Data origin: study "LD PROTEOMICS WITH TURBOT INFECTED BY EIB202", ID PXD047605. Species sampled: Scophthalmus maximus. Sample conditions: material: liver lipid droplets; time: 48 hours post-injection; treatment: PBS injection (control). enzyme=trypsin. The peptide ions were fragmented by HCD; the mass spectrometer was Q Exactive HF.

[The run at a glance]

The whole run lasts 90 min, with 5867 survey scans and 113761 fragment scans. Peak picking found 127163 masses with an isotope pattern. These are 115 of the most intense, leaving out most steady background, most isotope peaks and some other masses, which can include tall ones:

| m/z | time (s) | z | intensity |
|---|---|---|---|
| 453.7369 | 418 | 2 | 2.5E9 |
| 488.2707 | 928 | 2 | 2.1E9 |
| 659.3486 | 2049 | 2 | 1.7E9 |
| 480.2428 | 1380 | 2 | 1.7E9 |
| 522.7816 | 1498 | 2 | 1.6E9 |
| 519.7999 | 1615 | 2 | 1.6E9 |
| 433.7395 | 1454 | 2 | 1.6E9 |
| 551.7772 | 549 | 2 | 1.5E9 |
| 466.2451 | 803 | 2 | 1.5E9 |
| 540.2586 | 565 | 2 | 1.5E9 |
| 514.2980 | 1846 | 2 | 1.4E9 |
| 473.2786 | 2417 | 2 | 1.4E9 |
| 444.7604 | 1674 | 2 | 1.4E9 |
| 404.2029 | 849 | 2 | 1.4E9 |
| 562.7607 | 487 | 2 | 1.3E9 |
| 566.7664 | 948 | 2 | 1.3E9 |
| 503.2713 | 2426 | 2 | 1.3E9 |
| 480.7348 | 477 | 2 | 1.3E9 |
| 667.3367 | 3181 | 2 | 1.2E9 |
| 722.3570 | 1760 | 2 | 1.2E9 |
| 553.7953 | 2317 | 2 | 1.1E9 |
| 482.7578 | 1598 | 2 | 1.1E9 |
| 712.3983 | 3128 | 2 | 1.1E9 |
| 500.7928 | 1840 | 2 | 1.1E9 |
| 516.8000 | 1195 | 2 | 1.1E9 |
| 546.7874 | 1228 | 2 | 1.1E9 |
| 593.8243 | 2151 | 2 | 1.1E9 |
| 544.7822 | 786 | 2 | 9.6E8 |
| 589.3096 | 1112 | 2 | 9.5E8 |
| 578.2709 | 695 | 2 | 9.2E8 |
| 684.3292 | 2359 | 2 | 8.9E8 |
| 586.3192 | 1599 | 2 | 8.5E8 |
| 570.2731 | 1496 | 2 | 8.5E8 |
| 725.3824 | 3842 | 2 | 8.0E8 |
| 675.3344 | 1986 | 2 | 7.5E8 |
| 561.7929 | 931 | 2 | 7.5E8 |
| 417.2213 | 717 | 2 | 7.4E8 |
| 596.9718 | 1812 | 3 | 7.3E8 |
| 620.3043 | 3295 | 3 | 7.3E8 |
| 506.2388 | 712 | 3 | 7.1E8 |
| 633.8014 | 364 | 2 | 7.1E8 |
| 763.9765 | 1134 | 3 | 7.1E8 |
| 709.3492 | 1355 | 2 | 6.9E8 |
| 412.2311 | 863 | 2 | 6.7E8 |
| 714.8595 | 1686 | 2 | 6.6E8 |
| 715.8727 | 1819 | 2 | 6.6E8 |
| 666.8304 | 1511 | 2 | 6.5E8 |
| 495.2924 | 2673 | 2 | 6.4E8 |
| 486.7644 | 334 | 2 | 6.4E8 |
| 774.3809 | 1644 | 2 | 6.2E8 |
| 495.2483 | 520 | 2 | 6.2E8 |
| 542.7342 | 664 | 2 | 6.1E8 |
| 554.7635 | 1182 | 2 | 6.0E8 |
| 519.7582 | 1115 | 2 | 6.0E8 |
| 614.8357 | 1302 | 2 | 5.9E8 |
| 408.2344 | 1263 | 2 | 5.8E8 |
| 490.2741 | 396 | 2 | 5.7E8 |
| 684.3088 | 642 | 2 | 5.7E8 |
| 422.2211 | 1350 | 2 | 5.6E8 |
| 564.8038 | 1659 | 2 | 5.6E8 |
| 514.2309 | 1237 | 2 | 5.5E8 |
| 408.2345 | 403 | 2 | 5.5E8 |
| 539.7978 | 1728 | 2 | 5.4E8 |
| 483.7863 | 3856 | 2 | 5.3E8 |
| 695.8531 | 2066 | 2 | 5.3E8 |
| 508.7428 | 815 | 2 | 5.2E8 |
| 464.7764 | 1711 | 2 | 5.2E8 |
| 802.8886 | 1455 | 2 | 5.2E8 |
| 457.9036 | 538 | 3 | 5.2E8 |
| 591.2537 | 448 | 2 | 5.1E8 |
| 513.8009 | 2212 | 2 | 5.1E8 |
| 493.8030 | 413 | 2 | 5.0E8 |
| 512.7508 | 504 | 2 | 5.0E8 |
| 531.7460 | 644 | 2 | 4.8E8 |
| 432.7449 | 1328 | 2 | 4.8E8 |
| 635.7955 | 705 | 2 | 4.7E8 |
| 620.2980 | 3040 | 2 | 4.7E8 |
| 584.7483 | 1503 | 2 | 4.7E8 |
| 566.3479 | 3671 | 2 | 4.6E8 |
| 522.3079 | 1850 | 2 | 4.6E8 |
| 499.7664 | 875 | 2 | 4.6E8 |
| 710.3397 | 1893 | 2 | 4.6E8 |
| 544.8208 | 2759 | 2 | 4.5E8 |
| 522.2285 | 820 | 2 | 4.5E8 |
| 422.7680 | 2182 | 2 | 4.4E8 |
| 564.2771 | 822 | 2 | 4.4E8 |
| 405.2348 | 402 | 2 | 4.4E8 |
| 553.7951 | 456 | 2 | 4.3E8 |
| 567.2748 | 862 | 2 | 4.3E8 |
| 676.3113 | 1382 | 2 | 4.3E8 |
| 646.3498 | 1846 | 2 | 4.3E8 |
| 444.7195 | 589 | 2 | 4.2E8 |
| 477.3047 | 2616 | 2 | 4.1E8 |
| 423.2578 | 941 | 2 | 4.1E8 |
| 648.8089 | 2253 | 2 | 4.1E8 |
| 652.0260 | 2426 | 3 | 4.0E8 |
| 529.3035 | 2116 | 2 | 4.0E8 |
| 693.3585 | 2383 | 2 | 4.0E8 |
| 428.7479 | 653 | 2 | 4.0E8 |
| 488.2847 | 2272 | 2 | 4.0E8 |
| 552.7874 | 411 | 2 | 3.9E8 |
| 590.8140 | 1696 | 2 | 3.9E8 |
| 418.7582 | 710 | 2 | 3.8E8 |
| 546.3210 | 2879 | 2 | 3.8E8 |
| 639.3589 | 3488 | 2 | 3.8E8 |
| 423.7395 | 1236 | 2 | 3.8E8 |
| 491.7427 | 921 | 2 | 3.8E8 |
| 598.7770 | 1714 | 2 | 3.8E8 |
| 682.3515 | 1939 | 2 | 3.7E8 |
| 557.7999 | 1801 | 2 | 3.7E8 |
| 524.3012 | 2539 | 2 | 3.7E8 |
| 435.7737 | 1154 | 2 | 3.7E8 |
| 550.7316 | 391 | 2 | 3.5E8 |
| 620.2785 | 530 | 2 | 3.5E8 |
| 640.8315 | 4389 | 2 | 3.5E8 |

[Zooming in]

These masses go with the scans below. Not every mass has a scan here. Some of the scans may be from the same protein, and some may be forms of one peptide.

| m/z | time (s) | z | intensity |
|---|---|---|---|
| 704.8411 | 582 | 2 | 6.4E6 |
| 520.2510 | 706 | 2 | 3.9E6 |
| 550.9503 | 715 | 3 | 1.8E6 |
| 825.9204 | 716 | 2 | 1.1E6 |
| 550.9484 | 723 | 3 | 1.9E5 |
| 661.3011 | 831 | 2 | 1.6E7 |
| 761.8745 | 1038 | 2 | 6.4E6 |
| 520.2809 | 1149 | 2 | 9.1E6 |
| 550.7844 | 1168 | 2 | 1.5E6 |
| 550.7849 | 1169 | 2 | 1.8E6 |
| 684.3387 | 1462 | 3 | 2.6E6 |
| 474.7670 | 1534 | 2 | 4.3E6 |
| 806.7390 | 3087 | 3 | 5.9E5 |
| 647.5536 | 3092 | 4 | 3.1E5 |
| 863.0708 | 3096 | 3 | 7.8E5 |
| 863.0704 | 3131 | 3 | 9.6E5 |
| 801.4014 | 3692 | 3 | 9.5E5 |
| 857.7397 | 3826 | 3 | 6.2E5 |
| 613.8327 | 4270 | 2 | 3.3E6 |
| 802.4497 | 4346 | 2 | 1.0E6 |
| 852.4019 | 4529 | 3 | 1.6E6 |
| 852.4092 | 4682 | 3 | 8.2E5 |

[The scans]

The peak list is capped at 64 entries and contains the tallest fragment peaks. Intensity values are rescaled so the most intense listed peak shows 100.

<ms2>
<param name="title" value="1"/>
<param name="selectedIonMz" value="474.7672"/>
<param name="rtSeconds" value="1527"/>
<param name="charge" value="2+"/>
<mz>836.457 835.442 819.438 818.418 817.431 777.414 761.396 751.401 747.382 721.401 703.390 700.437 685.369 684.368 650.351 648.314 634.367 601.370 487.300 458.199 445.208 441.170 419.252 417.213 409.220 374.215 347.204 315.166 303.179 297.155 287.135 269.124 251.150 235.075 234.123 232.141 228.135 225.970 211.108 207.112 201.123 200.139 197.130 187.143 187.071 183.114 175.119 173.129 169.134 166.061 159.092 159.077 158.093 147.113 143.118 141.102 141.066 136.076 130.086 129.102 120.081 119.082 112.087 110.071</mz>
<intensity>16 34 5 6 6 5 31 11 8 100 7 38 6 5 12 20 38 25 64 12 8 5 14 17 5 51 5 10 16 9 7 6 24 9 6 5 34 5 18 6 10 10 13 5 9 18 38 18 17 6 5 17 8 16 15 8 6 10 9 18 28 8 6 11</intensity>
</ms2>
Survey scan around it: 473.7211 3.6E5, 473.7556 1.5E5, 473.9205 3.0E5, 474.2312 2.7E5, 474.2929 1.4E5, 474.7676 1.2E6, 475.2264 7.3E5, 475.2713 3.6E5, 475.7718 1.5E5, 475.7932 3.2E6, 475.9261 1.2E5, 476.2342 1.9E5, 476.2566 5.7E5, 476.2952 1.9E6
Candidate: LNSFLAAGR (confident)
From: Aminopeptidase (LOC118302725, A0A8D3AF39)
Identified fragments: imm. R-NH3 = 112.087; imm. F = 120.081; y(1)-NH3 = 158.093; y(1) = 175.119; a(2) = 200.139; b(2)-NH3 = 211.108; b(2) = 228.135; y(2) = 232.141; b(3)-H2O = 297.155; y(3) = 303.179; b(3) = 315.166; y(4) = 374.215; y(8)-H2O++ = 409.220; b(4)-NH3 = 445.208; y(5) = 487.300; y(6) = 634.367; y(7)-H2O = 703.390; y(7) = 721.401; y(8)-H2O = 817.431; y(8)-NH3 = 818.418; y(8) = 835.442

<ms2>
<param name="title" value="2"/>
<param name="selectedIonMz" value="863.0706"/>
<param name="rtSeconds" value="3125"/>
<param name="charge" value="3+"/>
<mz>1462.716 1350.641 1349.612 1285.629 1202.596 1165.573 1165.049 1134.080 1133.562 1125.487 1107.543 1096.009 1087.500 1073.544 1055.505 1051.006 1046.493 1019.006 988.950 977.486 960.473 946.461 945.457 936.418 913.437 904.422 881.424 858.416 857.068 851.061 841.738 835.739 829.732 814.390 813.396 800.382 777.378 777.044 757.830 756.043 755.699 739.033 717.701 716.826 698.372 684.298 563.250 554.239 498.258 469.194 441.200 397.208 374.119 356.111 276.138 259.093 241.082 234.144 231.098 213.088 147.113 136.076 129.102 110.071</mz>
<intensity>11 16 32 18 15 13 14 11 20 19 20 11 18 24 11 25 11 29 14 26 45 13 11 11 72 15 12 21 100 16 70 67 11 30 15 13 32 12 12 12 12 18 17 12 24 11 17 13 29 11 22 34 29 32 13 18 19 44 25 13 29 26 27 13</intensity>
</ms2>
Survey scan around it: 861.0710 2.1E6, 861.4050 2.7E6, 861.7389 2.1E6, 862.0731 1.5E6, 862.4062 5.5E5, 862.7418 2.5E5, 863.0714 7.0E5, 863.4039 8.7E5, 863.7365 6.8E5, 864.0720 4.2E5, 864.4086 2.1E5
Candidate: EEDIM[+15.9949]KPEHIM[+15.9949]ELFDSITYSK (confident)
From: Aminopeptidase (LOC118302725, A0A8D3AF39)
Identified fragments: imm. H = 110.071; y(1)-H2O = 129.102; imm. Y = 136.076; y(1) = 147.113; a(2) = 231.098; y(2) = 234.144; b(2)-H2O = 241.082; b(2) = 259.093; internal M[+15.9949]K = 276.138; b(3)-H2O = 356.111; b(3) = 374.119; y(3) = 397.208; b(4)-H2O = 469.194; y(4) = 498.258; b(9)-H2O++ = 554.239; b(9)++ = 563.250; b(11)-H2O++ = 684.298; y(6) = 698.372; b(12)++ = 757.830; y(19)+++ = 777.044; y(19)+++ isotope = 777.378; y(13)++ = 800.382; y(7) = 813.396; p-CH4SO+++ = 841.738; p-H2O+++ = 857.068; y(15)-H2O++ = 904.422; y(15)++ = 913.437; b(15)-H2O++ = 936.418; y(8) = 960.473; y(16)++ = 977.486; b(16)++ = 988.950; y(17)-CH4SO++ = 1019.006; y(17)++ = 1051.006; y(9) = 1073.544; b(18)-NH3++ = 1087.500; b(18)++ = 1096.009; y(18)++ = 1107.543; b(9) = 1125.487; y(19)++ = 1165.049; y(10) = 1202.596; y(11)-CH4SO = 1285.629; y(11) = 1349.612; y(12) = 1462.716

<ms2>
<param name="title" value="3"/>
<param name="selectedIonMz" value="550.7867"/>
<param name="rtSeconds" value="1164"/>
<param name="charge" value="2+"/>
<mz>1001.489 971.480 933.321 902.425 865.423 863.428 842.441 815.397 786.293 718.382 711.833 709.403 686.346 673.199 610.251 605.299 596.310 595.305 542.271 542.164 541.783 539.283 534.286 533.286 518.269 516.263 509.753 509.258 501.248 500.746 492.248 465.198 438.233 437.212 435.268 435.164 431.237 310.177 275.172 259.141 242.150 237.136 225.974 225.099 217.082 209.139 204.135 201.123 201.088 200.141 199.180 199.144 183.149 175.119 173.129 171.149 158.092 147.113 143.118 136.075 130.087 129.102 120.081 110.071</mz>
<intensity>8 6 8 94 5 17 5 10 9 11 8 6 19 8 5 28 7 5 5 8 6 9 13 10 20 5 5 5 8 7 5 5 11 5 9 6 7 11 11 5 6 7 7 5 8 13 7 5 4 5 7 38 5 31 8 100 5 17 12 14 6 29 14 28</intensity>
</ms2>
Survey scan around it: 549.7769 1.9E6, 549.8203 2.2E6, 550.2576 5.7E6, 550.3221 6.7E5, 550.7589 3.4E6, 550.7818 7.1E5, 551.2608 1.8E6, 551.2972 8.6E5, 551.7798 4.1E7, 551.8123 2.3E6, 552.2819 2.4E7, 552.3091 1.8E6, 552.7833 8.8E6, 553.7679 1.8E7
Candidate: VVSEFTYAGK (confident)
From: Aminopeptidase (LOC118302725, A0A8D3AF39)
Identified fragments: imm. F = 120.081; y(1)-H2O = 129.102; y(1)-NH3 = 130.087; imm. Y = 136.075; y(1) = 147.113; a(2) = 171.149; b(2) = 199.144; y(2) = 204.135; internal SE = 217.082; y(3) = 275.172; y(4) = 438.233; internal SEFT = 465.198; y(9)-H2O++ = 492.248; y(9)++ = 501.248; y(5) = 539.283; p-H2O++ = 541.783; p-NH3++ = 542.271; y(6) = 686.346; y(7) = 815.397; y(8) = 902.425; y(9) = 1001.489

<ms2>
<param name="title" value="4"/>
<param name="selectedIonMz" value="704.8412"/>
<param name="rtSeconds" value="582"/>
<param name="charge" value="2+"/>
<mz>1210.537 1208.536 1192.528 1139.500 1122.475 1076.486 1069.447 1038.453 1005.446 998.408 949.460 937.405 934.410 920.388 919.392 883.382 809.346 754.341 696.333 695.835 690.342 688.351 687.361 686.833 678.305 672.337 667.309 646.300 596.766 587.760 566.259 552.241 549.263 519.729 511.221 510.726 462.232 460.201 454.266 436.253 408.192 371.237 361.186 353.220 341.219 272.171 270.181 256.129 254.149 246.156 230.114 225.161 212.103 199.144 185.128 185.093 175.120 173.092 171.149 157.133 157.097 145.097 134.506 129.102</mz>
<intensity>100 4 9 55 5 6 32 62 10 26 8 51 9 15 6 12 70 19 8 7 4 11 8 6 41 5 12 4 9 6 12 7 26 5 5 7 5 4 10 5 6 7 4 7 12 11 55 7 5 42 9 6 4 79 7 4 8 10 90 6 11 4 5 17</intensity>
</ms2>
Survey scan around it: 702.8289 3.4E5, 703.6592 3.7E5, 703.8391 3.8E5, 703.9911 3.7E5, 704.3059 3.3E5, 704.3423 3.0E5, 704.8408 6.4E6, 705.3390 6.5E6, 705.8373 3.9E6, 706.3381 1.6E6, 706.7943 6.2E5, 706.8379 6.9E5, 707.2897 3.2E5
Candidate: VVATTQMESTDAR (confident)
From: Aminopeptidase (LOC118302725, A0A8D3AF39)
Identified fragments: internal AT-CO = 145.097; a(2) = 171.149; internal AT = 173.092; y(1) = 175.120; b(2) = 199.144; internal TQ-H2O = 212.103; internal TQ = 230.114; y(2) = 246.156; b(3) = 270.181; b(4)-H2O = 353.220; y(3) = 361.186; b(5)-H2O = 454.266; y(8)-H2O++ = 460.201; y(4) = 462.232; y(9)-H2O++ = 510.726; y(9)-NH3++ = 511.221; y(9)++ = 519.729; y(5) = 549.263; y(11)-H2O++ = 596.766; y(12)-H2O++ = 646.300; y(6) = 678.305; p-H2O++ = 695.835; p-NH3++ = 696.333; y(7) = 809.346; y(8)-H2O = 919.392; y(8) = 937.405; y(9) = 1038.453; y(10)-NH3 = 1122.475; y(10) = 1139.500; y(11)-H2O = 1192.528; y(11) = 1210.537

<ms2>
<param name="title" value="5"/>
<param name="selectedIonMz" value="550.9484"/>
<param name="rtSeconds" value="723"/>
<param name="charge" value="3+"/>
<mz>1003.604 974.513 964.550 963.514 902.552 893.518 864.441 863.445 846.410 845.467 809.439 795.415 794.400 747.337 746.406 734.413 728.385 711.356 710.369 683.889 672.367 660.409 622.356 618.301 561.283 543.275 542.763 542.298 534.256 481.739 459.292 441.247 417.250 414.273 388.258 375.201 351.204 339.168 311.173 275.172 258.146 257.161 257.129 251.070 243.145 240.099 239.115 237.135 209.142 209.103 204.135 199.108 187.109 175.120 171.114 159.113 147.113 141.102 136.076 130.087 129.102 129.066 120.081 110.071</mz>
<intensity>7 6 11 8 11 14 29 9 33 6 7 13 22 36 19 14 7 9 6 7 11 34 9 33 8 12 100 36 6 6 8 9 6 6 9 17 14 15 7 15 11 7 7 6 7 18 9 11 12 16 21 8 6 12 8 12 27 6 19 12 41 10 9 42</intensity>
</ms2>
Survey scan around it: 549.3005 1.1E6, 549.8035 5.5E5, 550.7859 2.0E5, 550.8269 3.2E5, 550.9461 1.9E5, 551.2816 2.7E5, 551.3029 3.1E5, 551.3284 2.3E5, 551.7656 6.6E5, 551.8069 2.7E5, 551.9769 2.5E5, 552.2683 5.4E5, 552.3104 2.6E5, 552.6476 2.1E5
Candidate: KTAIEEGQGDYALQK (confident)
From: Aminopeptidase (LOC118302725, A0A8D3AF39)
Identified fragments: y(1)-H2O = 129.102; y(1)-NH3 = 130.087; imm. Y = 136.076; y(1) = 147.113; y(2)-H2O = 257.161; y(2)-NH3 = 258.146; y(2) = 275.172; y(3) = 388.258; b(4) = 414.273; y(4) = 459.292; y(9)-NH3++ = 481.739; y(5) = 622.356; b(6) = 672.367; y(13)++ = 711.356; y(7) = 794.400
Probable second peptide in the scan: QQVEGWAER/2 at m/z 551.77, with y(1) = 175.120; y(3) = 375.201; y(4) = 561.283; y(5) = 618.301; y(7) = 846.410

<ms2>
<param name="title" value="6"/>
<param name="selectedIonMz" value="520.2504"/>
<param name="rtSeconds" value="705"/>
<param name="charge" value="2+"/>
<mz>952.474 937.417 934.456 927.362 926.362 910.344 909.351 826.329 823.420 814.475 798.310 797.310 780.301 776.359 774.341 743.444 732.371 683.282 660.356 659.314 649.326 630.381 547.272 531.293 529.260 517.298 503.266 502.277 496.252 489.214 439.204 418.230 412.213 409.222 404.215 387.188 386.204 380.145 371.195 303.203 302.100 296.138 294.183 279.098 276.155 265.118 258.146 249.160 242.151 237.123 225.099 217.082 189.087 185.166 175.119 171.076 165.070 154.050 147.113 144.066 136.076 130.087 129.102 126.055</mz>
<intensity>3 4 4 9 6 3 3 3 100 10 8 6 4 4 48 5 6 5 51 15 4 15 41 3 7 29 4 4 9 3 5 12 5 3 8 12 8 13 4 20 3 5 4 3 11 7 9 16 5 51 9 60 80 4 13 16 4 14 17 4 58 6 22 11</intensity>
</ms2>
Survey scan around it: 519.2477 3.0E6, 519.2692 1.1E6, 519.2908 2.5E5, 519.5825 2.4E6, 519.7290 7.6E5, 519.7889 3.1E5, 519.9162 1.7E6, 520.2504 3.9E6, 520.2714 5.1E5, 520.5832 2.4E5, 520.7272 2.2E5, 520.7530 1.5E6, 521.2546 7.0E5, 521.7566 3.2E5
Candidate: SEYIEDGVK (confident)
From: Aminopeptidase (LOC118302725, A0A8D3AF39)
Identified fragments: y(1)-H2O = 129.102; y(1)-NH3 = 130.087; imm. Y = 136.076; y(1) = 147.113; a(2) = 189.087; b(2) = 217.082; internal EDG = 302.100; y(3) = 303.203; b(3) = 380.145; y(7)++ = 412.213; y(4) = 418.230; y(5)-H2O = 529.260; y(5) = 547.272; y(6) = 660.356; y(7) = 823.420; y(8)-H2O = 934.456

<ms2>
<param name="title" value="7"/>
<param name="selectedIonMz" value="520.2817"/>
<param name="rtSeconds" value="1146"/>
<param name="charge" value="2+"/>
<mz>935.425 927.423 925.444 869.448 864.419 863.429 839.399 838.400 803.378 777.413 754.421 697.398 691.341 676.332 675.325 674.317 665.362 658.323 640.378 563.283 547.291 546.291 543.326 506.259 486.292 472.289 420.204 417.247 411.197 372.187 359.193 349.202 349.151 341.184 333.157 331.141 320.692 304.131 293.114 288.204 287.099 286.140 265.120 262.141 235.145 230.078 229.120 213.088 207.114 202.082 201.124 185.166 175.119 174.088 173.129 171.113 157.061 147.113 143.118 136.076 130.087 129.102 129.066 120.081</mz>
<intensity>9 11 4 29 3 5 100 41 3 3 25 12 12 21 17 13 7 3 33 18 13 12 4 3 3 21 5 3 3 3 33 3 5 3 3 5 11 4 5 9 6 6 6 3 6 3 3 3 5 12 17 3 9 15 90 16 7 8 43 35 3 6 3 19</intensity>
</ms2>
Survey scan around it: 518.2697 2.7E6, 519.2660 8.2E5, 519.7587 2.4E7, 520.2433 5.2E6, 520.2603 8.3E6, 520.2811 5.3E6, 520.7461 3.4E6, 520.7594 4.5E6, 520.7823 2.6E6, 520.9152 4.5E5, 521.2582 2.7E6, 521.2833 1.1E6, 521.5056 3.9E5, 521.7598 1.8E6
Candidate: GLDGGPAPSLR (confident)
From: Aminopeptidase (LOC118302725, A0A8D3AF39)
Identified fragments: a(2) = 143.118; b(2) = 171.113; y(1) = 175.119; internal DGG = 230.078; b(3) = 286.140; y(2) = 288.204; y(6)++ = 320.692; y(7)++ = 349.202; y(4) = 472.289; y(5) = 543.326; y(6) = 640.378; y(7) = 697.398; y(8) = 754.421; y(9) = 869.448

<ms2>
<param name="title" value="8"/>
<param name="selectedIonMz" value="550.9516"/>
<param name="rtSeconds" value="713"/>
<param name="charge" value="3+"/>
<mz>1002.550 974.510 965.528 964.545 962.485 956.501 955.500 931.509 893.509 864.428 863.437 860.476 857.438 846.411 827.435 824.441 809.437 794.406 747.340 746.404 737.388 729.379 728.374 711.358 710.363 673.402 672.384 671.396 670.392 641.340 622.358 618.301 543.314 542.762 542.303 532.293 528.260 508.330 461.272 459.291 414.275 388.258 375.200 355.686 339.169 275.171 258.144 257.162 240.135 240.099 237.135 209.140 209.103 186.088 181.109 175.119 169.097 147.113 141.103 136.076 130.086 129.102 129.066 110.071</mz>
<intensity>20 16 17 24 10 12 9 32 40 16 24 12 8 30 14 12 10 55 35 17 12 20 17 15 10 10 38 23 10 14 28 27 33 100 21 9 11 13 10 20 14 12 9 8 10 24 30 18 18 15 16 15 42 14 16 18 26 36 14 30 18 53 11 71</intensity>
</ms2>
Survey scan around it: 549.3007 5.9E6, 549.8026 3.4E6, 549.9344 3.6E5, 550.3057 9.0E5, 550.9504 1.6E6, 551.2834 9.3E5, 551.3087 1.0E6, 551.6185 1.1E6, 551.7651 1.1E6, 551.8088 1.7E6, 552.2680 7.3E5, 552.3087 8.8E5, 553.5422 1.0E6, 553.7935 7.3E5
Same precursor as scan 5 and at about the same time. Recurring here: that scan's b(4), y(1), y(2), y(3), y(4), y(5), y(7) and y(13)++.
Candidate: KTAIEEGQGDYALQK (confident)
From: Aminopeptidase (LOC118302725, A0A8D3AF39)
Identified fragments: y(1)-H2O = 129.102; y(1)-NH3 = 130.086; imm. Y = 136.076; y(1) = 147.113; y(2)-H2O = 257.162; y(2)-NH3 = 258.144; y(2) = 275.171; y(3) = 388.258; b(4) = 414.275; y(4) = 459.291; b(5) = 543.314; y(5) = 622.358; y(13)++ = 711.358; b(7) = 729.379; y(6) = 737.388; y(7) = 794.406; b(8) = 857.438
Probable second peptide in the scan: QQVEGWAER/2 at m/z 551.77, with y(1) = 175.119; y(3) = 375.200; y(5) = 618.301; y(6) = 747.340; y(7) = 846.411

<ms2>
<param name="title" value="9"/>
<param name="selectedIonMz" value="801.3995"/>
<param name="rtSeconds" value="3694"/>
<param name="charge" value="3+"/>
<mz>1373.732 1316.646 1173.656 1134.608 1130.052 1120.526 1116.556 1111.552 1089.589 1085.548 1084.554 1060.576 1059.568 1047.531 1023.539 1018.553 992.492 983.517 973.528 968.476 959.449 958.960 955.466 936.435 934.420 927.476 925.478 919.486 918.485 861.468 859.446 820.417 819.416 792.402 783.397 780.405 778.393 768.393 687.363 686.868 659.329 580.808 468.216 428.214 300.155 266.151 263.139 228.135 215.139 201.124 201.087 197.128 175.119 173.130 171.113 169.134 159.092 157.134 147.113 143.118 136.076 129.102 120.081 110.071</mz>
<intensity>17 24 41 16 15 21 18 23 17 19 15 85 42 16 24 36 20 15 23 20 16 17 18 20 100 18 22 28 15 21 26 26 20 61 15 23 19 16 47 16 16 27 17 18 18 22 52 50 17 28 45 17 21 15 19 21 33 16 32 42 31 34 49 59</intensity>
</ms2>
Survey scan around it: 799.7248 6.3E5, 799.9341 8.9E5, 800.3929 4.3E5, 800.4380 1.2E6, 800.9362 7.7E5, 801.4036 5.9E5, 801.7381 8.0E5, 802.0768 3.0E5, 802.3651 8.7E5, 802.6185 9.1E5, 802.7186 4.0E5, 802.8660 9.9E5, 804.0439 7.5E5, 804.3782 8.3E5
Candidate: VATTISHELAHMWFGNLVTM[+15.9949]K (probable)
From: Aminopeptidase (LOC118302725, A0A8D3AF39)
Identified fragments: imm. H = 110.071; imm. F = 120.081; y(1)-H2O = 129.102; a(2) = 143.118; y(1) = 147.113; imm. W = 159.092; b(2) = 171.113; b(11)++ = 580.808; y(8) = 925.478; y(16)++ = 958.960; b(10) = 1023.539; y(19)-CH4SO++ = 1084.554; y(9) = 1111.552; y(19)++ = 1116.556

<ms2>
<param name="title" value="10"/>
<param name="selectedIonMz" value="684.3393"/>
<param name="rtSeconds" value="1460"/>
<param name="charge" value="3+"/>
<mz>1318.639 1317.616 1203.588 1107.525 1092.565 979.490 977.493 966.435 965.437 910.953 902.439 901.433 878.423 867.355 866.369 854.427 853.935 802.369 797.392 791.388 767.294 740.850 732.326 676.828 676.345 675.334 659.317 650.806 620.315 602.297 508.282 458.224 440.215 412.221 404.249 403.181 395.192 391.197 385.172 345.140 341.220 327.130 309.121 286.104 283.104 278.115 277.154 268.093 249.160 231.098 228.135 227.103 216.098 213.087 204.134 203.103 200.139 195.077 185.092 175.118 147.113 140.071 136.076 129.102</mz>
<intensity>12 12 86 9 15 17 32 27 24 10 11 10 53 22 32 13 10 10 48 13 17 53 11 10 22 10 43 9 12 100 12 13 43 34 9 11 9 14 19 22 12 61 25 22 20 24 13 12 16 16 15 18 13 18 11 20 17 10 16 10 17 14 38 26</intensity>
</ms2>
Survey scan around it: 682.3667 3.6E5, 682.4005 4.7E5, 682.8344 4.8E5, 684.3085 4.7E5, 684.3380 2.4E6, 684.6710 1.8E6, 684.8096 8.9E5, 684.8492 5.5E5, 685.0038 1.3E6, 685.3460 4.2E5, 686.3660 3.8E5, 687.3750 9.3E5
Candidate: ETNLLYNPEVSSNADKEK (confident)
From: Aminopeptidase (LOC118302725, A0A8D3AF39)
Identified fragments: y(1)-H2O = 129.102; imm. Y = 136.076; y(1) = 147.113; internal NL-CO = 200.139; a(2) = 203.103; b(2)-H2O = 213.087; internal TN = 216.098; internal PE = 227.103; internal NL = 228.135; b(2) = 231.098; internal LY-CO = 249.160; internal LY = 277.154; internal YN = 278.115; b(3)-H2O = 327.130; internal NLL = 341.220; b(3) = 345.140; internal LYN = 391.197; internal EVSS = 403.181; y(3) = 404.249; b(4)-H2O = 440.215; b(4) = 458.224; y(11)++ = 602.297; y(12)-NH3++ = 650.806; y(12)++ = 659.317; y(13)++ = 740.850; y(7) = 791.388; y(14)++ = 797.392; y(15)++ = 853.935; y(8) = 878.423; y(16)-NH3++ = 902.439; y(16)++ = 910.953; y(9) = 977.493; y(11) = 1203.588; y(12) = 1317.616

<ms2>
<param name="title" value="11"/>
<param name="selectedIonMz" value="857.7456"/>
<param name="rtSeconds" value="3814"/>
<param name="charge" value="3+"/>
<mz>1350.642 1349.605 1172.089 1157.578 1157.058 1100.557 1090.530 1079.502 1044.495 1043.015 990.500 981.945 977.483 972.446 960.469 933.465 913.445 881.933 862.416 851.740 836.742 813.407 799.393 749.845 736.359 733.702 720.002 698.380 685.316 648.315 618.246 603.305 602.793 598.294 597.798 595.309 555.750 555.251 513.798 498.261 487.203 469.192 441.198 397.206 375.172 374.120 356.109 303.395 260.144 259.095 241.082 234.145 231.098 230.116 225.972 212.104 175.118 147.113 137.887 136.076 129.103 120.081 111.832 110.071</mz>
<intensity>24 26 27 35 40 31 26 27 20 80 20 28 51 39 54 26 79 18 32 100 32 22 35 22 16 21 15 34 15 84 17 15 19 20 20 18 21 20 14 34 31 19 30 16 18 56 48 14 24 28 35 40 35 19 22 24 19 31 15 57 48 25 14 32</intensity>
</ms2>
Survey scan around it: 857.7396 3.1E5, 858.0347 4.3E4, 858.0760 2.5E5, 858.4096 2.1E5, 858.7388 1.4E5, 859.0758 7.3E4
Compared with scan 2, this peptide measures about 15.97 Da lighter. Recurring here: that scan's y(3), y(4), y(6), y(7), y(8), y(11), y(15)++ and y(16)++. Moved by the same mass, divided by the ion's charge: scan 2's b(9)++ to 555.251, b(12)++ to 749.845, y(17)++ to 1043.015, y(19)++ to 1157.058.
Candidate: EEDIMKPEHIM[+15.9949]ELFDSITYSK (probable)
From: Aminopeptidase (LOC118302725, A0A8D3AF39)
Identified fragments: imm. H = 110.071; imm. F = 120.081; y(1)-H2O = 129.103; imm. Y = 136.076; y(1) = 147.113; a(2) = 231.098; y(2) = 234.145; b(2)-H2O = 241.082; b(2) = 259.095; internal MK = 260.144; b(3)-H2O = 356.109; b(3) = 374.120; y(3) = 397.206; b(4)-H2O = 469.192; b(4) = 487.203; y(4) = 498.261; b(9)++ = 555.251; b(9)++ isotope = 555.750; b(10)-H2O++ = 602.793; b(5) = 618.246; b(11)++ = 685.316; y(6) = 698.380; b(12)++ = 749.845; y(7) = 813.407; p-H2O+++ = 851.740; y(15)++ = 913.445; y(8) = 960.469; b(8) = 972.446; y(16)++ = 977.483; y(17)++ = 1043.015; b(18)-NH3++ = 1079.502; y(18)-H2O++ = 1090.530; y(19)++ = 1157.058; y(11) = 1349.605

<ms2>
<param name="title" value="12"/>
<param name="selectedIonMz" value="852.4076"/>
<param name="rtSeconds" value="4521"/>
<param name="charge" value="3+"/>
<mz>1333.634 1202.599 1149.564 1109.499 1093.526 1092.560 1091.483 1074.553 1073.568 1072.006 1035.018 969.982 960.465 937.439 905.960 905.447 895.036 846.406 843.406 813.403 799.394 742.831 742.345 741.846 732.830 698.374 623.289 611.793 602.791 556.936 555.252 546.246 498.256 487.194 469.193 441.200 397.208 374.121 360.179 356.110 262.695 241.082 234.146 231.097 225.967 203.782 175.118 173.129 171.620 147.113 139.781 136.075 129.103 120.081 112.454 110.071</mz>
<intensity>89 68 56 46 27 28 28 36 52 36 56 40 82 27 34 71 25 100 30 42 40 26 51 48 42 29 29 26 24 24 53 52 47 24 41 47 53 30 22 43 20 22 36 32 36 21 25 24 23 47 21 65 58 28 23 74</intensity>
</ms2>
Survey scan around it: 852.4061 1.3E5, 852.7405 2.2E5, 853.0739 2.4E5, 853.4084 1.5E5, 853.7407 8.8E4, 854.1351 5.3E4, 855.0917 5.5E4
Compared with scan 11, the neutral mass is about 16.01 Da lighter. Recurring here: that scan's b(9)++, y(1), y(2), y(3), y(4), y(6), y(7) and y(8). Shifted by that mass, divided by the ion's charge: that scan's b(12)++ to 741.846, y(15)++ to 905.447, y(17)++ to 1035.018.
Candidate: EEDIMKPEHIMELFDSITYSK (confident)
From: Aminopeptidase (LOC118302725, A0A8D3AF39)
Identified fragments: imm. H = 110.071; imm. F = 120.081; y(1)-H2O = 129.103; imm. Y = 136.075; y(1) = 147.113; a(2) = 231.097; y(2) = 234.146; b(2)-H2O = 241.082; b(3)-H2O = 356.110; b(3) = 374.121; y(3) = 397.208; b(4)-H2O = 469.193; b(4) = 487.194; y(4) = 498.256; b(9)-H2O++ = 546.246; b(9)++ = 555.252; b(10)-H2O++ = 602.791; b(10)++ = 611.793; y(6) = 698.374; b(12)-H2O++ = 732.830; b(12)++ = 741.846; b(12)++ isotope = 742.345; y(7) = 813.403; b(7) = 843.406; p-H2O+++ = 846.406; y(15)++ = 905.447; y(8) = 960.465; y(17)++ = 1035.018; y(9) = 1073.568; b(9)-H2O = 1091.483; b(9) = 1109.499; y(10) = 1202.599; y(11) = 1333.634

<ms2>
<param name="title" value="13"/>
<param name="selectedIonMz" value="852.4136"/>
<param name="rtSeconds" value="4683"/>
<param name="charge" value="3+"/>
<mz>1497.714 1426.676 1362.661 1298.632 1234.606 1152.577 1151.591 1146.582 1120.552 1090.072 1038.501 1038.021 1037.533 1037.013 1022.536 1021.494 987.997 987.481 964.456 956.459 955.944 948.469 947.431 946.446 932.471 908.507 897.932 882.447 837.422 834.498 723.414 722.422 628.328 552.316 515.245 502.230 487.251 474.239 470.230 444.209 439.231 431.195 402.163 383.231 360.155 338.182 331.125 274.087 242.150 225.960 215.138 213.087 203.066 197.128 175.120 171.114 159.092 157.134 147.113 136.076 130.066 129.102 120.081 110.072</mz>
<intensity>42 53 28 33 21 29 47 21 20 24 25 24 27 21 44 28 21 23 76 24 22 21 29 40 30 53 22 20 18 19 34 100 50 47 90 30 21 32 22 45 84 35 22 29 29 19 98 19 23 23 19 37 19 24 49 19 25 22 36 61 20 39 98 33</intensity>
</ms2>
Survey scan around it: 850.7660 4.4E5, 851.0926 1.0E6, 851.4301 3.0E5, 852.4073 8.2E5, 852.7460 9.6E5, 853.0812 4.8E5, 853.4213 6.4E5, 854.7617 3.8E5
Candidate: SDQIALPDFAAGAM[+15.9949]ENWGLITYR (confident)
From: Aminopeptidase (LOC118302725, A0A8D3AF39)
Identified fragments: imm. F = 120.081; imm. Y = 136.076; imm. W = 159.092; internal GL = 171.114; y(1) = 175.120; internal IT-H2O = 197.128; b(2) = 203.066; internal PD = 213.087; internal IT = 215.138; internal QI = 242.150; b(3) = 331.125; y(2) = 338.182; internal PDF = 360.155; internal PDFA = 431.195; y(3) = 439.231; b(4) = 444.209; a(5) = 487.251; internal PDFAA = 502.230; b(5) = 515.245; y(4) = 552.316; b(6) = 628.328; y(6) = 722.422; y(7) = 908.507; y(17)-NH3++ = 955.944; y(17)++ = 964.456; b(9) = 987.481; y(8) = 1022.536; y(9) = 1151.591; y(22)++ = 1234.606; y(10) = 1298.632; y(12) = 1426.676; y(13) = 1497.714

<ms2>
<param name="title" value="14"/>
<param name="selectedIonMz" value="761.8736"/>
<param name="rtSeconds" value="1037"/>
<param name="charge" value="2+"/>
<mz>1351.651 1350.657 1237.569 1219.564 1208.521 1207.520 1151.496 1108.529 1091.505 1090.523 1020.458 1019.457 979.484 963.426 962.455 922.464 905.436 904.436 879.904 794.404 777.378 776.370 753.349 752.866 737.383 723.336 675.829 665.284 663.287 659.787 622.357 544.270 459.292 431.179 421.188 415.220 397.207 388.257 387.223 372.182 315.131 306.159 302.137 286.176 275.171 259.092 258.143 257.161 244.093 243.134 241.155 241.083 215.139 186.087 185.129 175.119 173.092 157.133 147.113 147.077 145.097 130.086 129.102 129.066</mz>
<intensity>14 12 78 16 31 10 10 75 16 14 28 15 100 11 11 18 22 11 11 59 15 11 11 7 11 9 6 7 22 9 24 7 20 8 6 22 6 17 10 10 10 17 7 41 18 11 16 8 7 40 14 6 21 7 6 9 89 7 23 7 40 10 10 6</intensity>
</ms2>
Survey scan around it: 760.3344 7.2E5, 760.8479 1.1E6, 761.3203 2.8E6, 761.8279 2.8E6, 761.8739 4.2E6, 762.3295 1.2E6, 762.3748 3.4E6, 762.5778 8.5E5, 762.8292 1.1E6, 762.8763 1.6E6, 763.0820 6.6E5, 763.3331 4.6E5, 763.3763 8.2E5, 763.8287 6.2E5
Against scan 5, the neutral mass is about 128.09 Da lighter. Recurring here: scan 5's y(1), y(2), y(3), y(4), y(5) and y(7). Shifted by that mass: scan 5's b(4) to 286.176 (b(3) here).
Candidate: TAIEEGQGDYALQK (confident)
From: Aminopeptidase (LOC118302725, A0A8D3AF39)
Identified fragments: y(1)-H2O = 129.102; y(1)-NH3 = 130.086; a(2) = 145.097; y(1) = 147.113; internal AI-CO = 157.133; b(2) = 173.092; internal AI = 185.129; internal GQ = 186.087; internal IE-CO = 215.139; internal EE-H2O = 241.083; internal IE = 243.134; y(2)-H2O = 257.161; y(2)-NH3 = 258.143; internal EE = 259.092; y(2) = 275.171; b(3) = 286.176; a(4) = 387.223; y(3) = 388.257; b(4)-H2O = 397.207; b(4) = 415.220; y(4) = 459.292; y(5) = 622.357; y(12)++ = 675.829; y(6) = 737.383; p-H2O++ = 752.866; y(7)-NH3 = 777.378; y(7) = 794.404; y(8)-NH3 = 905.436; y(8) = 922.464; y(9)-NH3 = 962.455; y(9) = 979.484; y(10)-H2O = 1090.523; y(10)-NH3 = 1091.505; y(10) = 1108.529; y(11)-H2O = 1219.564; y(11) = 1237.569; y(12) = 1350.657; y(12) isotope = 1351.651
Probable second peptide in the scan: ADQGMDQINQDMR/2 at m/z 761.32, with y(1) = 175.119; y(2) = 306.159; b(3) = 315.131; y(3) = 421.188; y(5) = 663.287; y(6) = 776.370; y(7) = 904.436; y(8) = 1019.457; y(10) = 1207.520

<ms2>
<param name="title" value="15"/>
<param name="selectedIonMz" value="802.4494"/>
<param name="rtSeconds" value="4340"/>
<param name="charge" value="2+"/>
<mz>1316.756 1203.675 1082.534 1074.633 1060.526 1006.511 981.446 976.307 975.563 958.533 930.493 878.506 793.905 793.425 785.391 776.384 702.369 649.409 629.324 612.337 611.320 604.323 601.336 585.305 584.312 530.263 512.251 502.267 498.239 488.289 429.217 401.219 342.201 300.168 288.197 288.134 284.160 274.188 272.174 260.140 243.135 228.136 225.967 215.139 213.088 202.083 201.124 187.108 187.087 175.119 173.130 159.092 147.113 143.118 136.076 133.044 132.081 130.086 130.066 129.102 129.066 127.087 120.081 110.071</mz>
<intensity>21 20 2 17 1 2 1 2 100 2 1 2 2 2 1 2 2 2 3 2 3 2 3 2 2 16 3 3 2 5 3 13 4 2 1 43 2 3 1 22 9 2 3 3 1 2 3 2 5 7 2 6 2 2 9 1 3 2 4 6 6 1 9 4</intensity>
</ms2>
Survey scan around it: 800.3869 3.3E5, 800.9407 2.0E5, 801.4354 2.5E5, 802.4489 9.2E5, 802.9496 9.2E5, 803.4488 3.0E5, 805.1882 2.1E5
Candidate: TWLEVPTQYLVVR (confident)
From: Aminopeptidase (LOC118302725, A0A8D3AF39)
Identified fragments: imm. Y = 136.076; imm. W = 159.092; y(1) = 175.119; internal LE-CO = 215.139; internal LE = 243.135; a(2) = 260.140; y(2) = 274.188; b(2) = 288.134; internal LEV = 342.201; b(3) = 401.219; internal WLE = 429.217; y(8)++ = 488.289; a(4) = 502.267; b(4)-H2O = 512.251; b(4) = 530.263; a(5) = 601.336; b(5)-H2O = 611.320; b(5) = 629.324; y(5) = 649.409; y(7) = 878.506; y(8)-NH3 = 958.533; y(8) = 975.563; y(9) = 1074.633; y(10) = 1203.675; y(11) = 1316.756

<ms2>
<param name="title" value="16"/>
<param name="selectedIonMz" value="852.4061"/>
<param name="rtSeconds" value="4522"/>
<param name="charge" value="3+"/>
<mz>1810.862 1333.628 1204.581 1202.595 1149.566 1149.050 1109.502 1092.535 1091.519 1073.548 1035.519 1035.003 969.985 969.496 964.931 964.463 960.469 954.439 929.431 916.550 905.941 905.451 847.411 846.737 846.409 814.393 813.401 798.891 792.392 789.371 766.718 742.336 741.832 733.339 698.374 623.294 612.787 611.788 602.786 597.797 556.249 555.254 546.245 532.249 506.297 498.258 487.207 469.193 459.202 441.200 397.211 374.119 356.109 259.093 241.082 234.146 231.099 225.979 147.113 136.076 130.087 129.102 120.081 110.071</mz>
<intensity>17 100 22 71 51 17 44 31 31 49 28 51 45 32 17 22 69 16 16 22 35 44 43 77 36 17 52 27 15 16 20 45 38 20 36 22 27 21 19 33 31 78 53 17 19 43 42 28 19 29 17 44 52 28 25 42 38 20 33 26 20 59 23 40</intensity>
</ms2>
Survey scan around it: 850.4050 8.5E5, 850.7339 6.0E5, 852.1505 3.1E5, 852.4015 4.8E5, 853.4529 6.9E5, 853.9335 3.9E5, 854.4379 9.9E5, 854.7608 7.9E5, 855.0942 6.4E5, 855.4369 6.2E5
Same precursor as scan 12 and at about the same time. Recurring here: that scan's y(6), y(7), y(8), y(9), y(10), y(11), y(15)++ and y(17)++.
Candidate: EEDIMKPEHIMELFDSITYSK (confident)
From: Aminopeptidase (LOC118302725, A0A8D3AF39)
Identified fragments: imm. H = 110.071; imm. F = 120.081; y(1)-H2O = 129.102; y(1)-NH3 = 130.087; imm. Y = 136.076; y(1) = 147.113; a(2) = 231.099; y(2) = 234.146; b(2)-H2O = 241.082; b(2) = 259.093; b(3)-H2O = 356.109; b(3) = 374.119; y(3) = 397.211; b(4)-H2O = 469.193; b(4) = 487.207; y(4) = 498.258; b(9)-H2O++ = 546.245; b(9)++ = 555.254; b(10)-H2O++ = 602.786; b(10)++ = 611.788; y(6) = 698.374; b(12)++ = 741.832; b(12)++ isotope = 742.336; b(13)-H2O++ = 789.371; y(13)++ = 792.392; y(7) = 813.401; p-H2O+++ = 846.409; p-NH3+++ = 846.737; y(15)++ = 905.451; b(15)++ = 929.431; b(8)-H2O = 954.439; y(8) = 960.469; y(16)++ = 969.496; y(17)++ = 1035.003; y(9) = 1073.548; b(9) = 1109.502; y(19)++ = 1149.050; y(10) = 1202.595; b(10)-H2O = 1204.581; y(11) = 1333.628

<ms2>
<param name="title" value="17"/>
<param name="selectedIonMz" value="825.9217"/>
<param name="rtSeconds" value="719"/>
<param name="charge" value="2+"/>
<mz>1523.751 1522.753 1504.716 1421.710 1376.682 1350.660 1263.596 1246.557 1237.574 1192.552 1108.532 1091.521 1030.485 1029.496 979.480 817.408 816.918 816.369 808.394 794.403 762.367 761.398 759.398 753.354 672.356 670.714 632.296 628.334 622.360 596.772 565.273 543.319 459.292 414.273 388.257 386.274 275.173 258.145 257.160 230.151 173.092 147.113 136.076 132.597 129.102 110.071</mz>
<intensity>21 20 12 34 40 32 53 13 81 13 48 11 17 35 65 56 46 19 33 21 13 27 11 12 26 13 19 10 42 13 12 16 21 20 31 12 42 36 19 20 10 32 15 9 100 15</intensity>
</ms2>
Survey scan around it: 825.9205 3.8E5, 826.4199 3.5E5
Same neutral mass as scan 8, at another charge and at about the same time. Recurring here: scan 8's b(4), b(5), y(1), y(2), y(3), y(4), y(5) and y(7).
Candidate: KTAIEEGQGDYALQK (confident)
From: Aminopeptidase (LOC118302725, A0A8D3AF39)
Identified fragments: y(1)-H2O = 129.102; imm. Y = 136.076; y(1) = 147.113; internal TA = 173.092; b(2) = 230.151; y(2)-H2O = 257.160; y(2)-NH3 = 258.145; y(2) = 275.173; y(3) = 388.257; b(4) = 414.273; y(4) = 459.292; b(5) = 543.319; b(11)++ = 596.772; y(5) = 622.360; b(12)++ = 632.296; b(6) = 672.356; y(14)-NH3++ = 753.354; y(7) = 794.403; p-H2O++ = 816.918; p-NH3++ = 817.408; y(9) = 979.480; b(10) = 1029.496; y(10)-NH3 = 1091.521; y(10) = 1108.532; b(11) = 1192.552; y(11) = 1237.574; b(12)-NH3 = 1246.557; b(12) = 1263.596; y(12) = 1350.660; b(13) = 1376.682; y(13) = 1421.710; b(14) = 1504.716; y(14) = 1522.753; y(14) isotope = 1523.751

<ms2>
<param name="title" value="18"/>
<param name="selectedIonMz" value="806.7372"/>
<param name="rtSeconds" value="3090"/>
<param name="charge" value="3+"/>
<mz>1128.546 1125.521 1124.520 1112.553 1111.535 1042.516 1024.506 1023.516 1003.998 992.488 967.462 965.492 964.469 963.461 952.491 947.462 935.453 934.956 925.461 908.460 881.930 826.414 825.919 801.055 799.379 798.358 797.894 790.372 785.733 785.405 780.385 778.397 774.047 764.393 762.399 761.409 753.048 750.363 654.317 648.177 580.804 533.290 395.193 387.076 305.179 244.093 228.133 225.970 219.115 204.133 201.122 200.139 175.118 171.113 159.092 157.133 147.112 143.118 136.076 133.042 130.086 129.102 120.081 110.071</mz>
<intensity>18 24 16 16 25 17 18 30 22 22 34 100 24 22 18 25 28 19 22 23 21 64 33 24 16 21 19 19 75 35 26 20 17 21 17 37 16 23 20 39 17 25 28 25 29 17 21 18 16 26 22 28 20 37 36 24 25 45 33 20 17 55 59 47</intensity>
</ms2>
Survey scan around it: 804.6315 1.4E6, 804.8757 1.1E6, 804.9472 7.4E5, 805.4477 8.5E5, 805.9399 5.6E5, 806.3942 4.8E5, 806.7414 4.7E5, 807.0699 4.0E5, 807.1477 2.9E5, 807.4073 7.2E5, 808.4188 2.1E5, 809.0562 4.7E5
Compared with scan 9, this peptide measures about 16.01 Da heavier. Recurring here: scan 9's b(2), b(11)++, y(1), y(8) and y(9).
Candidate: VATTISHELAHM[+15.9949]WFGNLVTM[+15.9949]K (probable)
From: Aminopeptidase (LOC118302725, A0A8D3AF39)
Identified fragments: imm. H = 110.071; imm. F = 120.081; y(1)-H2O = 129.102; y(1)-NH3 = 130.086; a(2) = 143.118; y(1) = 147.112; imm. W = 159.092; b(2) = 171.113; y(3) = 395.193; b(11)++ = 580.804; b(12)++ = 654.317; y(7) = 778.397; y(13)++ = 790.372; p-NH3+++ = 801.055; y(8)-NH3 = 908.460; y(8) = 925.461; b(9) = 952.491; b(18)-NH3++ = 1003.998; y(17)++ = 1023.516; y(9) = 1111.535; y(19)++ = 1124.520

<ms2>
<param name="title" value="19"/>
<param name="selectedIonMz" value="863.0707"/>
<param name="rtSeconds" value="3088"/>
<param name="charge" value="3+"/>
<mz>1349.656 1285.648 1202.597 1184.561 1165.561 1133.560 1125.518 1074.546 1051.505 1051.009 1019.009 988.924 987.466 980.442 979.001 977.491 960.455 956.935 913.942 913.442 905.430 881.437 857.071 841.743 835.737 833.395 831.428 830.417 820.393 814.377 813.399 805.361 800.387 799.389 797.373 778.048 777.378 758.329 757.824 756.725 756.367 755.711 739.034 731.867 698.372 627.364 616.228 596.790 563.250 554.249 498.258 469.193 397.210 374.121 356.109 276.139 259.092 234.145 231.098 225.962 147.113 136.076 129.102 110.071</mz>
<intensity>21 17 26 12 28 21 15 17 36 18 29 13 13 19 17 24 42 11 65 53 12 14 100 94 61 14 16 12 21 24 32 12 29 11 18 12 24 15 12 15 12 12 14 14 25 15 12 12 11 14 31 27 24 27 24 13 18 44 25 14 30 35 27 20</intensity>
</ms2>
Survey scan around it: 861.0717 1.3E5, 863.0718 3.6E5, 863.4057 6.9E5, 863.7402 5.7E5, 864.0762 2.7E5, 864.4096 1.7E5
Same precursor as scan 2. The peaks in common include scan 2's y(6), y(7), y(8), y(10), y(13)++, y(15)++, y(16)++ and y(17)++.
Candidate: EEDIM[+15.9949]KPEHIM[+15.9949]ELFDSITYSK (confident)
From: Aminopeptidase (LOC118302725, A0A8D3AF39)
Identified fragments: imm. H = 110.071; y(1)-H2O = 129.102; imm. Y = 136.076; y(1) = 147.113; a(2) = 231.098; y(2) = 234.145; b(2) = 259.092; internal M[+15.9949]K = 276.139; b(3)-H2O = 356.109; b(3) = 374.121; y(3) = 397.210; b(4)-H2O = 469.193; y(4) = 498.258; b(9)-H2O++ = 554.249; b(9)++ = 563.250; b(5)-H2O = 616.228; y(6) = 698.372; y(12)++ = 731.867; b(12)++ = 757.824; b(12)++ isotope = 758.329; y(13)++ = 800.387; b(13)-H2O++ = 805.361; y(7) = 813.399; b(13)++ = 814.377; p-CH4SO+++ = 841.743; p-H2O+++ = 857.071; y(15)-CH4SO++ = 881.437; y(15)++ = 913.442; y(15)++ isotope = 913.942; y(8) = 960.455; y(16)++ = 977.491; b(16)++ = 988.924; y(17)-CH4SO++ = 1019.009; y(17)++ = 1051.009; y(17)++ isotope = 1051.505; y(10) = 1202.597; y(11) = 1349.656

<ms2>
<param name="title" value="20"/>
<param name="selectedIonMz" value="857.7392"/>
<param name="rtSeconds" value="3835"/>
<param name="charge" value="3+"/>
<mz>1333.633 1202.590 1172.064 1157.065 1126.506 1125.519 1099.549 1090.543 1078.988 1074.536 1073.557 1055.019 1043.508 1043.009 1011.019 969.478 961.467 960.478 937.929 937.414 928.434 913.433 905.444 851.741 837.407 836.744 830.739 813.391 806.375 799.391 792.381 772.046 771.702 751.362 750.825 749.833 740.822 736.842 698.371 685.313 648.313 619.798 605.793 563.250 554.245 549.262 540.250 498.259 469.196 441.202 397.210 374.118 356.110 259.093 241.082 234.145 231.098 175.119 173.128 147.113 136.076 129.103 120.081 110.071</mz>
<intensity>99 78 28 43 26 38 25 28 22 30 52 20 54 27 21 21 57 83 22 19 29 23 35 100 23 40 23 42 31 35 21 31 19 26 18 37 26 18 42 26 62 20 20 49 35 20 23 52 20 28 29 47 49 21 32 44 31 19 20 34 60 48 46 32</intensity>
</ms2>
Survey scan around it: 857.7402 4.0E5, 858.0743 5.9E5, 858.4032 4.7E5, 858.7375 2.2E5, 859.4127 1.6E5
Same precursor as scan 11 and at about the same time. A modification may sit on another residue here, which would move the fragments between the two sites. The peaks in common include that scan's y(2), y(3), y(4), y(6), y(7), y(8), y(17)++ and y(19)++.
Candidate: EEDIM[+15.9949]KPEHIMELFDSITYSK (confident)
From: Aminopeptidase (LOC118302725, A0A8D3AF39)
Identified fragments: imm. H = 110.071; imm. F = 120.081; y(1)-H2O = 129.103; imm. Y = 136.076; y(1) = 147.113; a(2) = 231.098; y(2) = 234.145; b(2)-H2O = 241.082; b(2) = 259.093; b(3)-H2O = 356.110; b(3) = 374.118; y(3) = 397.210; b(4)-H2O = 469.196; y(4) = 498.259; b(9)-H2O++ = 554.245; b(9)++ = 563.250; b(10)++ = 619.798; b(11)++ = 685.313; y(6) = 698.371; b(12)-H2O++ = 740.822; b(12)++ = 749.833; b(13)++ = 806.375; y(7) = 813.391; p-H2O+++ = 851.741; y(15)++ = 905.444; b(15)++ = 937.414; y(8) = 960.478; y(16)++ = 969.478; y(17)++ = 1043.009; y(17)++ isotope = 1043.508; y(9) = 1073.557; b(18)-H2O++ = 1078.988; y(18)-H2O++ = 1090.543; y(18)++ = 1099.549; y(19)++ = 1157.065; y(10) = 1202.590; y(11) = 1333.633

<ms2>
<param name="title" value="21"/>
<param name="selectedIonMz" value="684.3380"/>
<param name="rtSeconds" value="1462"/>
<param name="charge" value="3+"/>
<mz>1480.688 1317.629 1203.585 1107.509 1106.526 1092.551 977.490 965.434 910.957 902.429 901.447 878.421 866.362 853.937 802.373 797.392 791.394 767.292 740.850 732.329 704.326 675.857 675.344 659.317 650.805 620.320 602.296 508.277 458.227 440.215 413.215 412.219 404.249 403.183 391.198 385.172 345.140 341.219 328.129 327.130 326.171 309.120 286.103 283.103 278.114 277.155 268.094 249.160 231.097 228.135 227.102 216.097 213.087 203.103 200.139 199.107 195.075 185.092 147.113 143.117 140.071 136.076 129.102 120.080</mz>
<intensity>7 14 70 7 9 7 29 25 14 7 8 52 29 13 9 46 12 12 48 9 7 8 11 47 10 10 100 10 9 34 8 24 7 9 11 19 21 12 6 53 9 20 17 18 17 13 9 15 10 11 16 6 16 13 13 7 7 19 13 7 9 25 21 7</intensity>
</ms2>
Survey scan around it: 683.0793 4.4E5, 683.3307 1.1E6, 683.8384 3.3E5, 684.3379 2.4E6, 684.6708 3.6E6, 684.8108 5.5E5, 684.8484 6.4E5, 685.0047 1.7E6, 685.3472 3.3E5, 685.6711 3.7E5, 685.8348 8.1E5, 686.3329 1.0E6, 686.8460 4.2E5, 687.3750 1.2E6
The same precursor as scan 10 and at about the same time. The peaks in common include scan 10's y(11), y(11)++, y(12), y(12)++, y(13)++, y(14)++, y(15)++ and y(16)++.
Candidate: ETNLLYNPEVSSNADKEK (confident)
From: Aminopeptidase (LOC118302725, A0A8D3AF39)
Identified fragments: y(1)-H2O = 129.102; imm. Y = 136.076; y(1) = 147.113; internal PE-CO = 199.107; internal NL-CO = 200.139; a(2) = 203.103; b(2)-H2O = 213.087; internal TN = 216.097; internal PE = 227.102; internal NL = 228.135; b(2) = 231.097; internal LY-CO = 249.160; internal LY = 277.155; internal YN = 278.114; internal PEV = 326.171; b(3)-H2O = 327.130; internal NLL = 341.219; b(3) = 345.140; internal LYN = 391.198; internal EVSS = 403.183; y(3) = 404.249; b(4)-H2O = 440.215; b(4) = 458.227; y(11)++ = 602.296; y(12)-NH3++ = 650.805; y(12)++ = 659.317; y(13)++ = 740.850; y(7) = 791.394; y(14)++ = 797.392; y(15)++ = 853.937; y(8) = 878.421; y(16)++ = 910.957; y(9) = 977.490; y(10) = 1106.526; y(11) = 1203.585; y(12) = 1317.629; y(13) = 1480.688

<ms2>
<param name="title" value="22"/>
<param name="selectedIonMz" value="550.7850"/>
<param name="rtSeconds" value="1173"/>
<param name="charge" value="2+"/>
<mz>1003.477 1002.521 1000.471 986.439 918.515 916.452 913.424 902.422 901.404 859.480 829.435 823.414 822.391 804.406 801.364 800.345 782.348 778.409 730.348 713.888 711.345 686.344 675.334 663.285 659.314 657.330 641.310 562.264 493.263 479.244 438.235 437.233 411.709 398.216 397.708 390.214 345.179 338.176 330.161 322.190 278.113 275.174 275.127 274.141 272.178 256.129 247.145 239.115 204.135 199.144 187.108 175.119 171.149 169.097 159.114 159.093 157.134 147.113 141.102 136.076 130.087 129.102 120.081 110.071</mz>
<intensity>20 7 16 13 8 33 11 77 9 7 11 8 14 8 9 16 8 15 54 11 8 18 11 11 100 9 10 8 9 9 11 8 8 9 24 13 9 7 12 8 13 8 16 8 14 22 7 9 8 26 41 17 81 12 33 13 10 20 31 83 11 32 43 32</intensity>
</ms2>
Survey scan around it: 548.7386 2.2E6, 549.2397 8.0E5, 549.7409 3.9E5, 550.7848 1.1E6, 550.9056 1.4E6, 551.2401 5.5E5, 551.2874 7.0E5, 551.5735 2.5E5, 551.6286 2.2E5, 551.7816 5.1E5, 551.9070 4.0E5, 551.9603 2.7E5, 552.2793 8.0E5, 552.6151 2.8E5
Same precursor as scan 3 and at about the same time. Shared peaks include scan 3's b(2), y(1), y(2), y(3), y(4), y(6) and y(8).
Candidate: VVSEFTYAGK (confident)
From: Aminopeptidase (LOC118302725, A0A8D3AF39)
Identified fragments: imm. F = 120.081; y(1)-H2O = 129.102; y(1)-NH3 = 130.087; imm. Y = 136.076; y(1) = 147.113; a(2) = 171.149; y(2)-NH3 = 187.108; b(2) = 199.144; y(2) = 204.135; y(3) = 275.174; y(4) = 438.235; y(6) = 686.344; y(8) = 902.422

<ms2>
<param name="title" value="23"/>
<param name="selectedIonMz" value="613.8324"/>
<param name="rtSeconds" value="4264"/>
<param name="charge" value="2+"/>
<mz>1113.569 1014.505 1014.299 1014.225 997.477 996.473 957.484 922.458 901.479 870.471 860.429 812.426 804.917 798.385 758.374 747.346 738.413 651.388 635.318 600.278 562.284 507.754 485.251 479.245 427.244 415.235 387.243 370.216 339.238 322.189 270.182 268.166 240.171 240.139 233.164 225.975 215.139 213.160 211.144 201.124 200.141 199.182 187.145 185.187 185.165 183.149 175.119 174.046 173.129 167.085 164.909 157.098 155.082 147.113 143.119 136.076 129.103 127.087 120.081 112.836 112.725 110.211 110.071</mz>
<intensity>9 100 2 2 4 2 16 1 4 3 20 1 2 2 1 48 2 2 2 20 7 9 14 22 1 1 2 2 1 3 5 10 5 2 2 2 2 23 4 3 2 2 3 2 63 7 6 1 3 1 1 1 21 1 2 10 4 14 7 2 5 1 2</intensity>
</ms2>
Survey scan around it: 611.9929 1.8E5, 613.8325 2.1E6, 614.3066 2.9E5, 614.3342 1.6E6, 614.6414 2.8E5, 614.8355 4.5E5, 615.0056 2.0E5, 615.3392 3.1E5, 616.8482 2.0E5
Candidate: LVGPLFDYFR (confident)
From: a variant or close relative of Aminopeptidase (LOC118302725, A0A8D3AF39)
Identified fragments: imm. F = 120.081; internal GP-CO = 127.087; internal VG-CO = 129.103; imm. Y = 136.076; internal GP = 155.082; internal VG = 157.098; y(1) = 175.119; internal PL-CO = 183.149; a(2) = 185.165; internal PL = 211.144; b(2) = 213.160; internal GPL = 268.166; b(3) = 270.182; y(2) = 322.189; internal GPLF = 415.235; y(7)++ = 479.245; y(3) = 485.251; y(8)++ = 507.754; y(4) = 600.278; y(5) = 747.346; y(6) = 860.429; y(7) = 957.484; y(8)-NH3 = 997.477; y(8) = 1014.505; y(9) = 1113.569

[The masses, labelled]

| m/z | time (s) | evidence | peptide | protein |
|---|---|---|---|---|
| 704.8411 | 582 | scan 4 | VVATTQMESTDAR | Aminopeptidase (A0A8D3AF39) |
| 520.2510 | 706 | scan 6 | SEYIEDGVK | Aminopeptidase (A0A8D3AF39) |
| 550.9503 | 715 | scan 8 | KTAIEEGQGDYALQK | Aminopeptidase (A0A8D3AF39) |
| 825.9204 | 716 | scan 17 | KTAIEEGQGDYALQK | Aminopeptidase (A0A8D3AF39) |
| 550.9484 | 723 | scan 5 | KTAIEEGQGDYALQK | Aminopeptidase (A0A8D3AF39) |
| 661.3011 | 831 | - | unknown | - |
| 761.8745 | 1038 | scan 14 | TAIEEGQGDYALQK | Aminopeptidase (A0A8D3AF39) |
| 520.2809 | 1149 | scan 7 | GLDGGPAPSLR | Aminopeptidase (A0A8D3AF39) |
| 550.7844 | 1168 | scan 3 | VVSEFTYAGK | Aminopeptidase (A0A8D3AF39) |
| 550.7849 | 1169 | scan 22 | VVSEFTYAGK | Aminopeptidase (A0A8D3AF39) |
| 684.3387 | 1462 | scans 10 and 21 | ETNLLYNPEVSSNADKEK | Aminopeptidase (A0A8D3AF39) |
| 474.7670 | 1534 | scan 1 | LNSFLAAGR | Aminopeptidase (A0A8D3AF39) |
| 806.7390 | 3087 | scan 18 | VATTISHELAHM[+15.9949]WFGNLVTM[+15.9949]K | Aminopeptidase (A0A8D3AF39) |
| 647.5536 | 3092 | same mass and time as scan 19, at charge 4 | EEDIM[+15.9949]KPEHIM[+15.9949]ELFDSITYSK | Aminopeptidase (A0A8D3AF39) |
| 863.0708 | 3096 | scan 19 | EEDIM[+15.9949]KPEHIM[+15.9949]ELFDSITYSK | Aminopeptidase (A0A8D3AF39) |
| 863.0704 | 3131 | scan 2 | EEDIM[+15.9949]KPEHIM[+15.9949]ELFDSITYSK | Aminopeptidase (A0A8D3AF39) |
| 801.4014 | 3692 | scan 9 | VATTISHELAHMWFGNLVTM[+15.9949]K | Aminopeptidase (A0A8D3AF39) |
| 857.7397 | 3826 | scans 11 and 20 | EEDIM[+15.9949]KPEHIMELFDSITYSK | Aminopeptidase (A0A8D3AF39) |
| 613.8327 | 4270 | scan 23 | LVGPLFDYFR | a variant or close relative of Aminopeptidase (A0A8D3AF39) |
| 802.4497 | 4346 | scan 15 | TWLEVPTQYLVVR | Aminopeptidase (A0A8D3AF39) |
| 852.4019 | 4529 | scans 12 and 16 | EEDIMKPEHIMELFDSITYSK | Aminopeptidase (A0A8D3AF39) |
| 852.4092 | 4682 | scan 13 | SDQIALPDFAAGAM[+15.9949]ENWGLITYR | Aminopeptidase (A0A8D3AF39) |

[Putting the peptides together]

- Scans 1, 2, 3, 4, 5, 6, 7, 8, 9, 10, 11, 12, 13, 14, 15, 16, 17, 18, 19, 20, 21, 22 and 23: 13 peptides of Aminopeptidase (LOC118302725, A0A8D3AF39) or of its close relatives.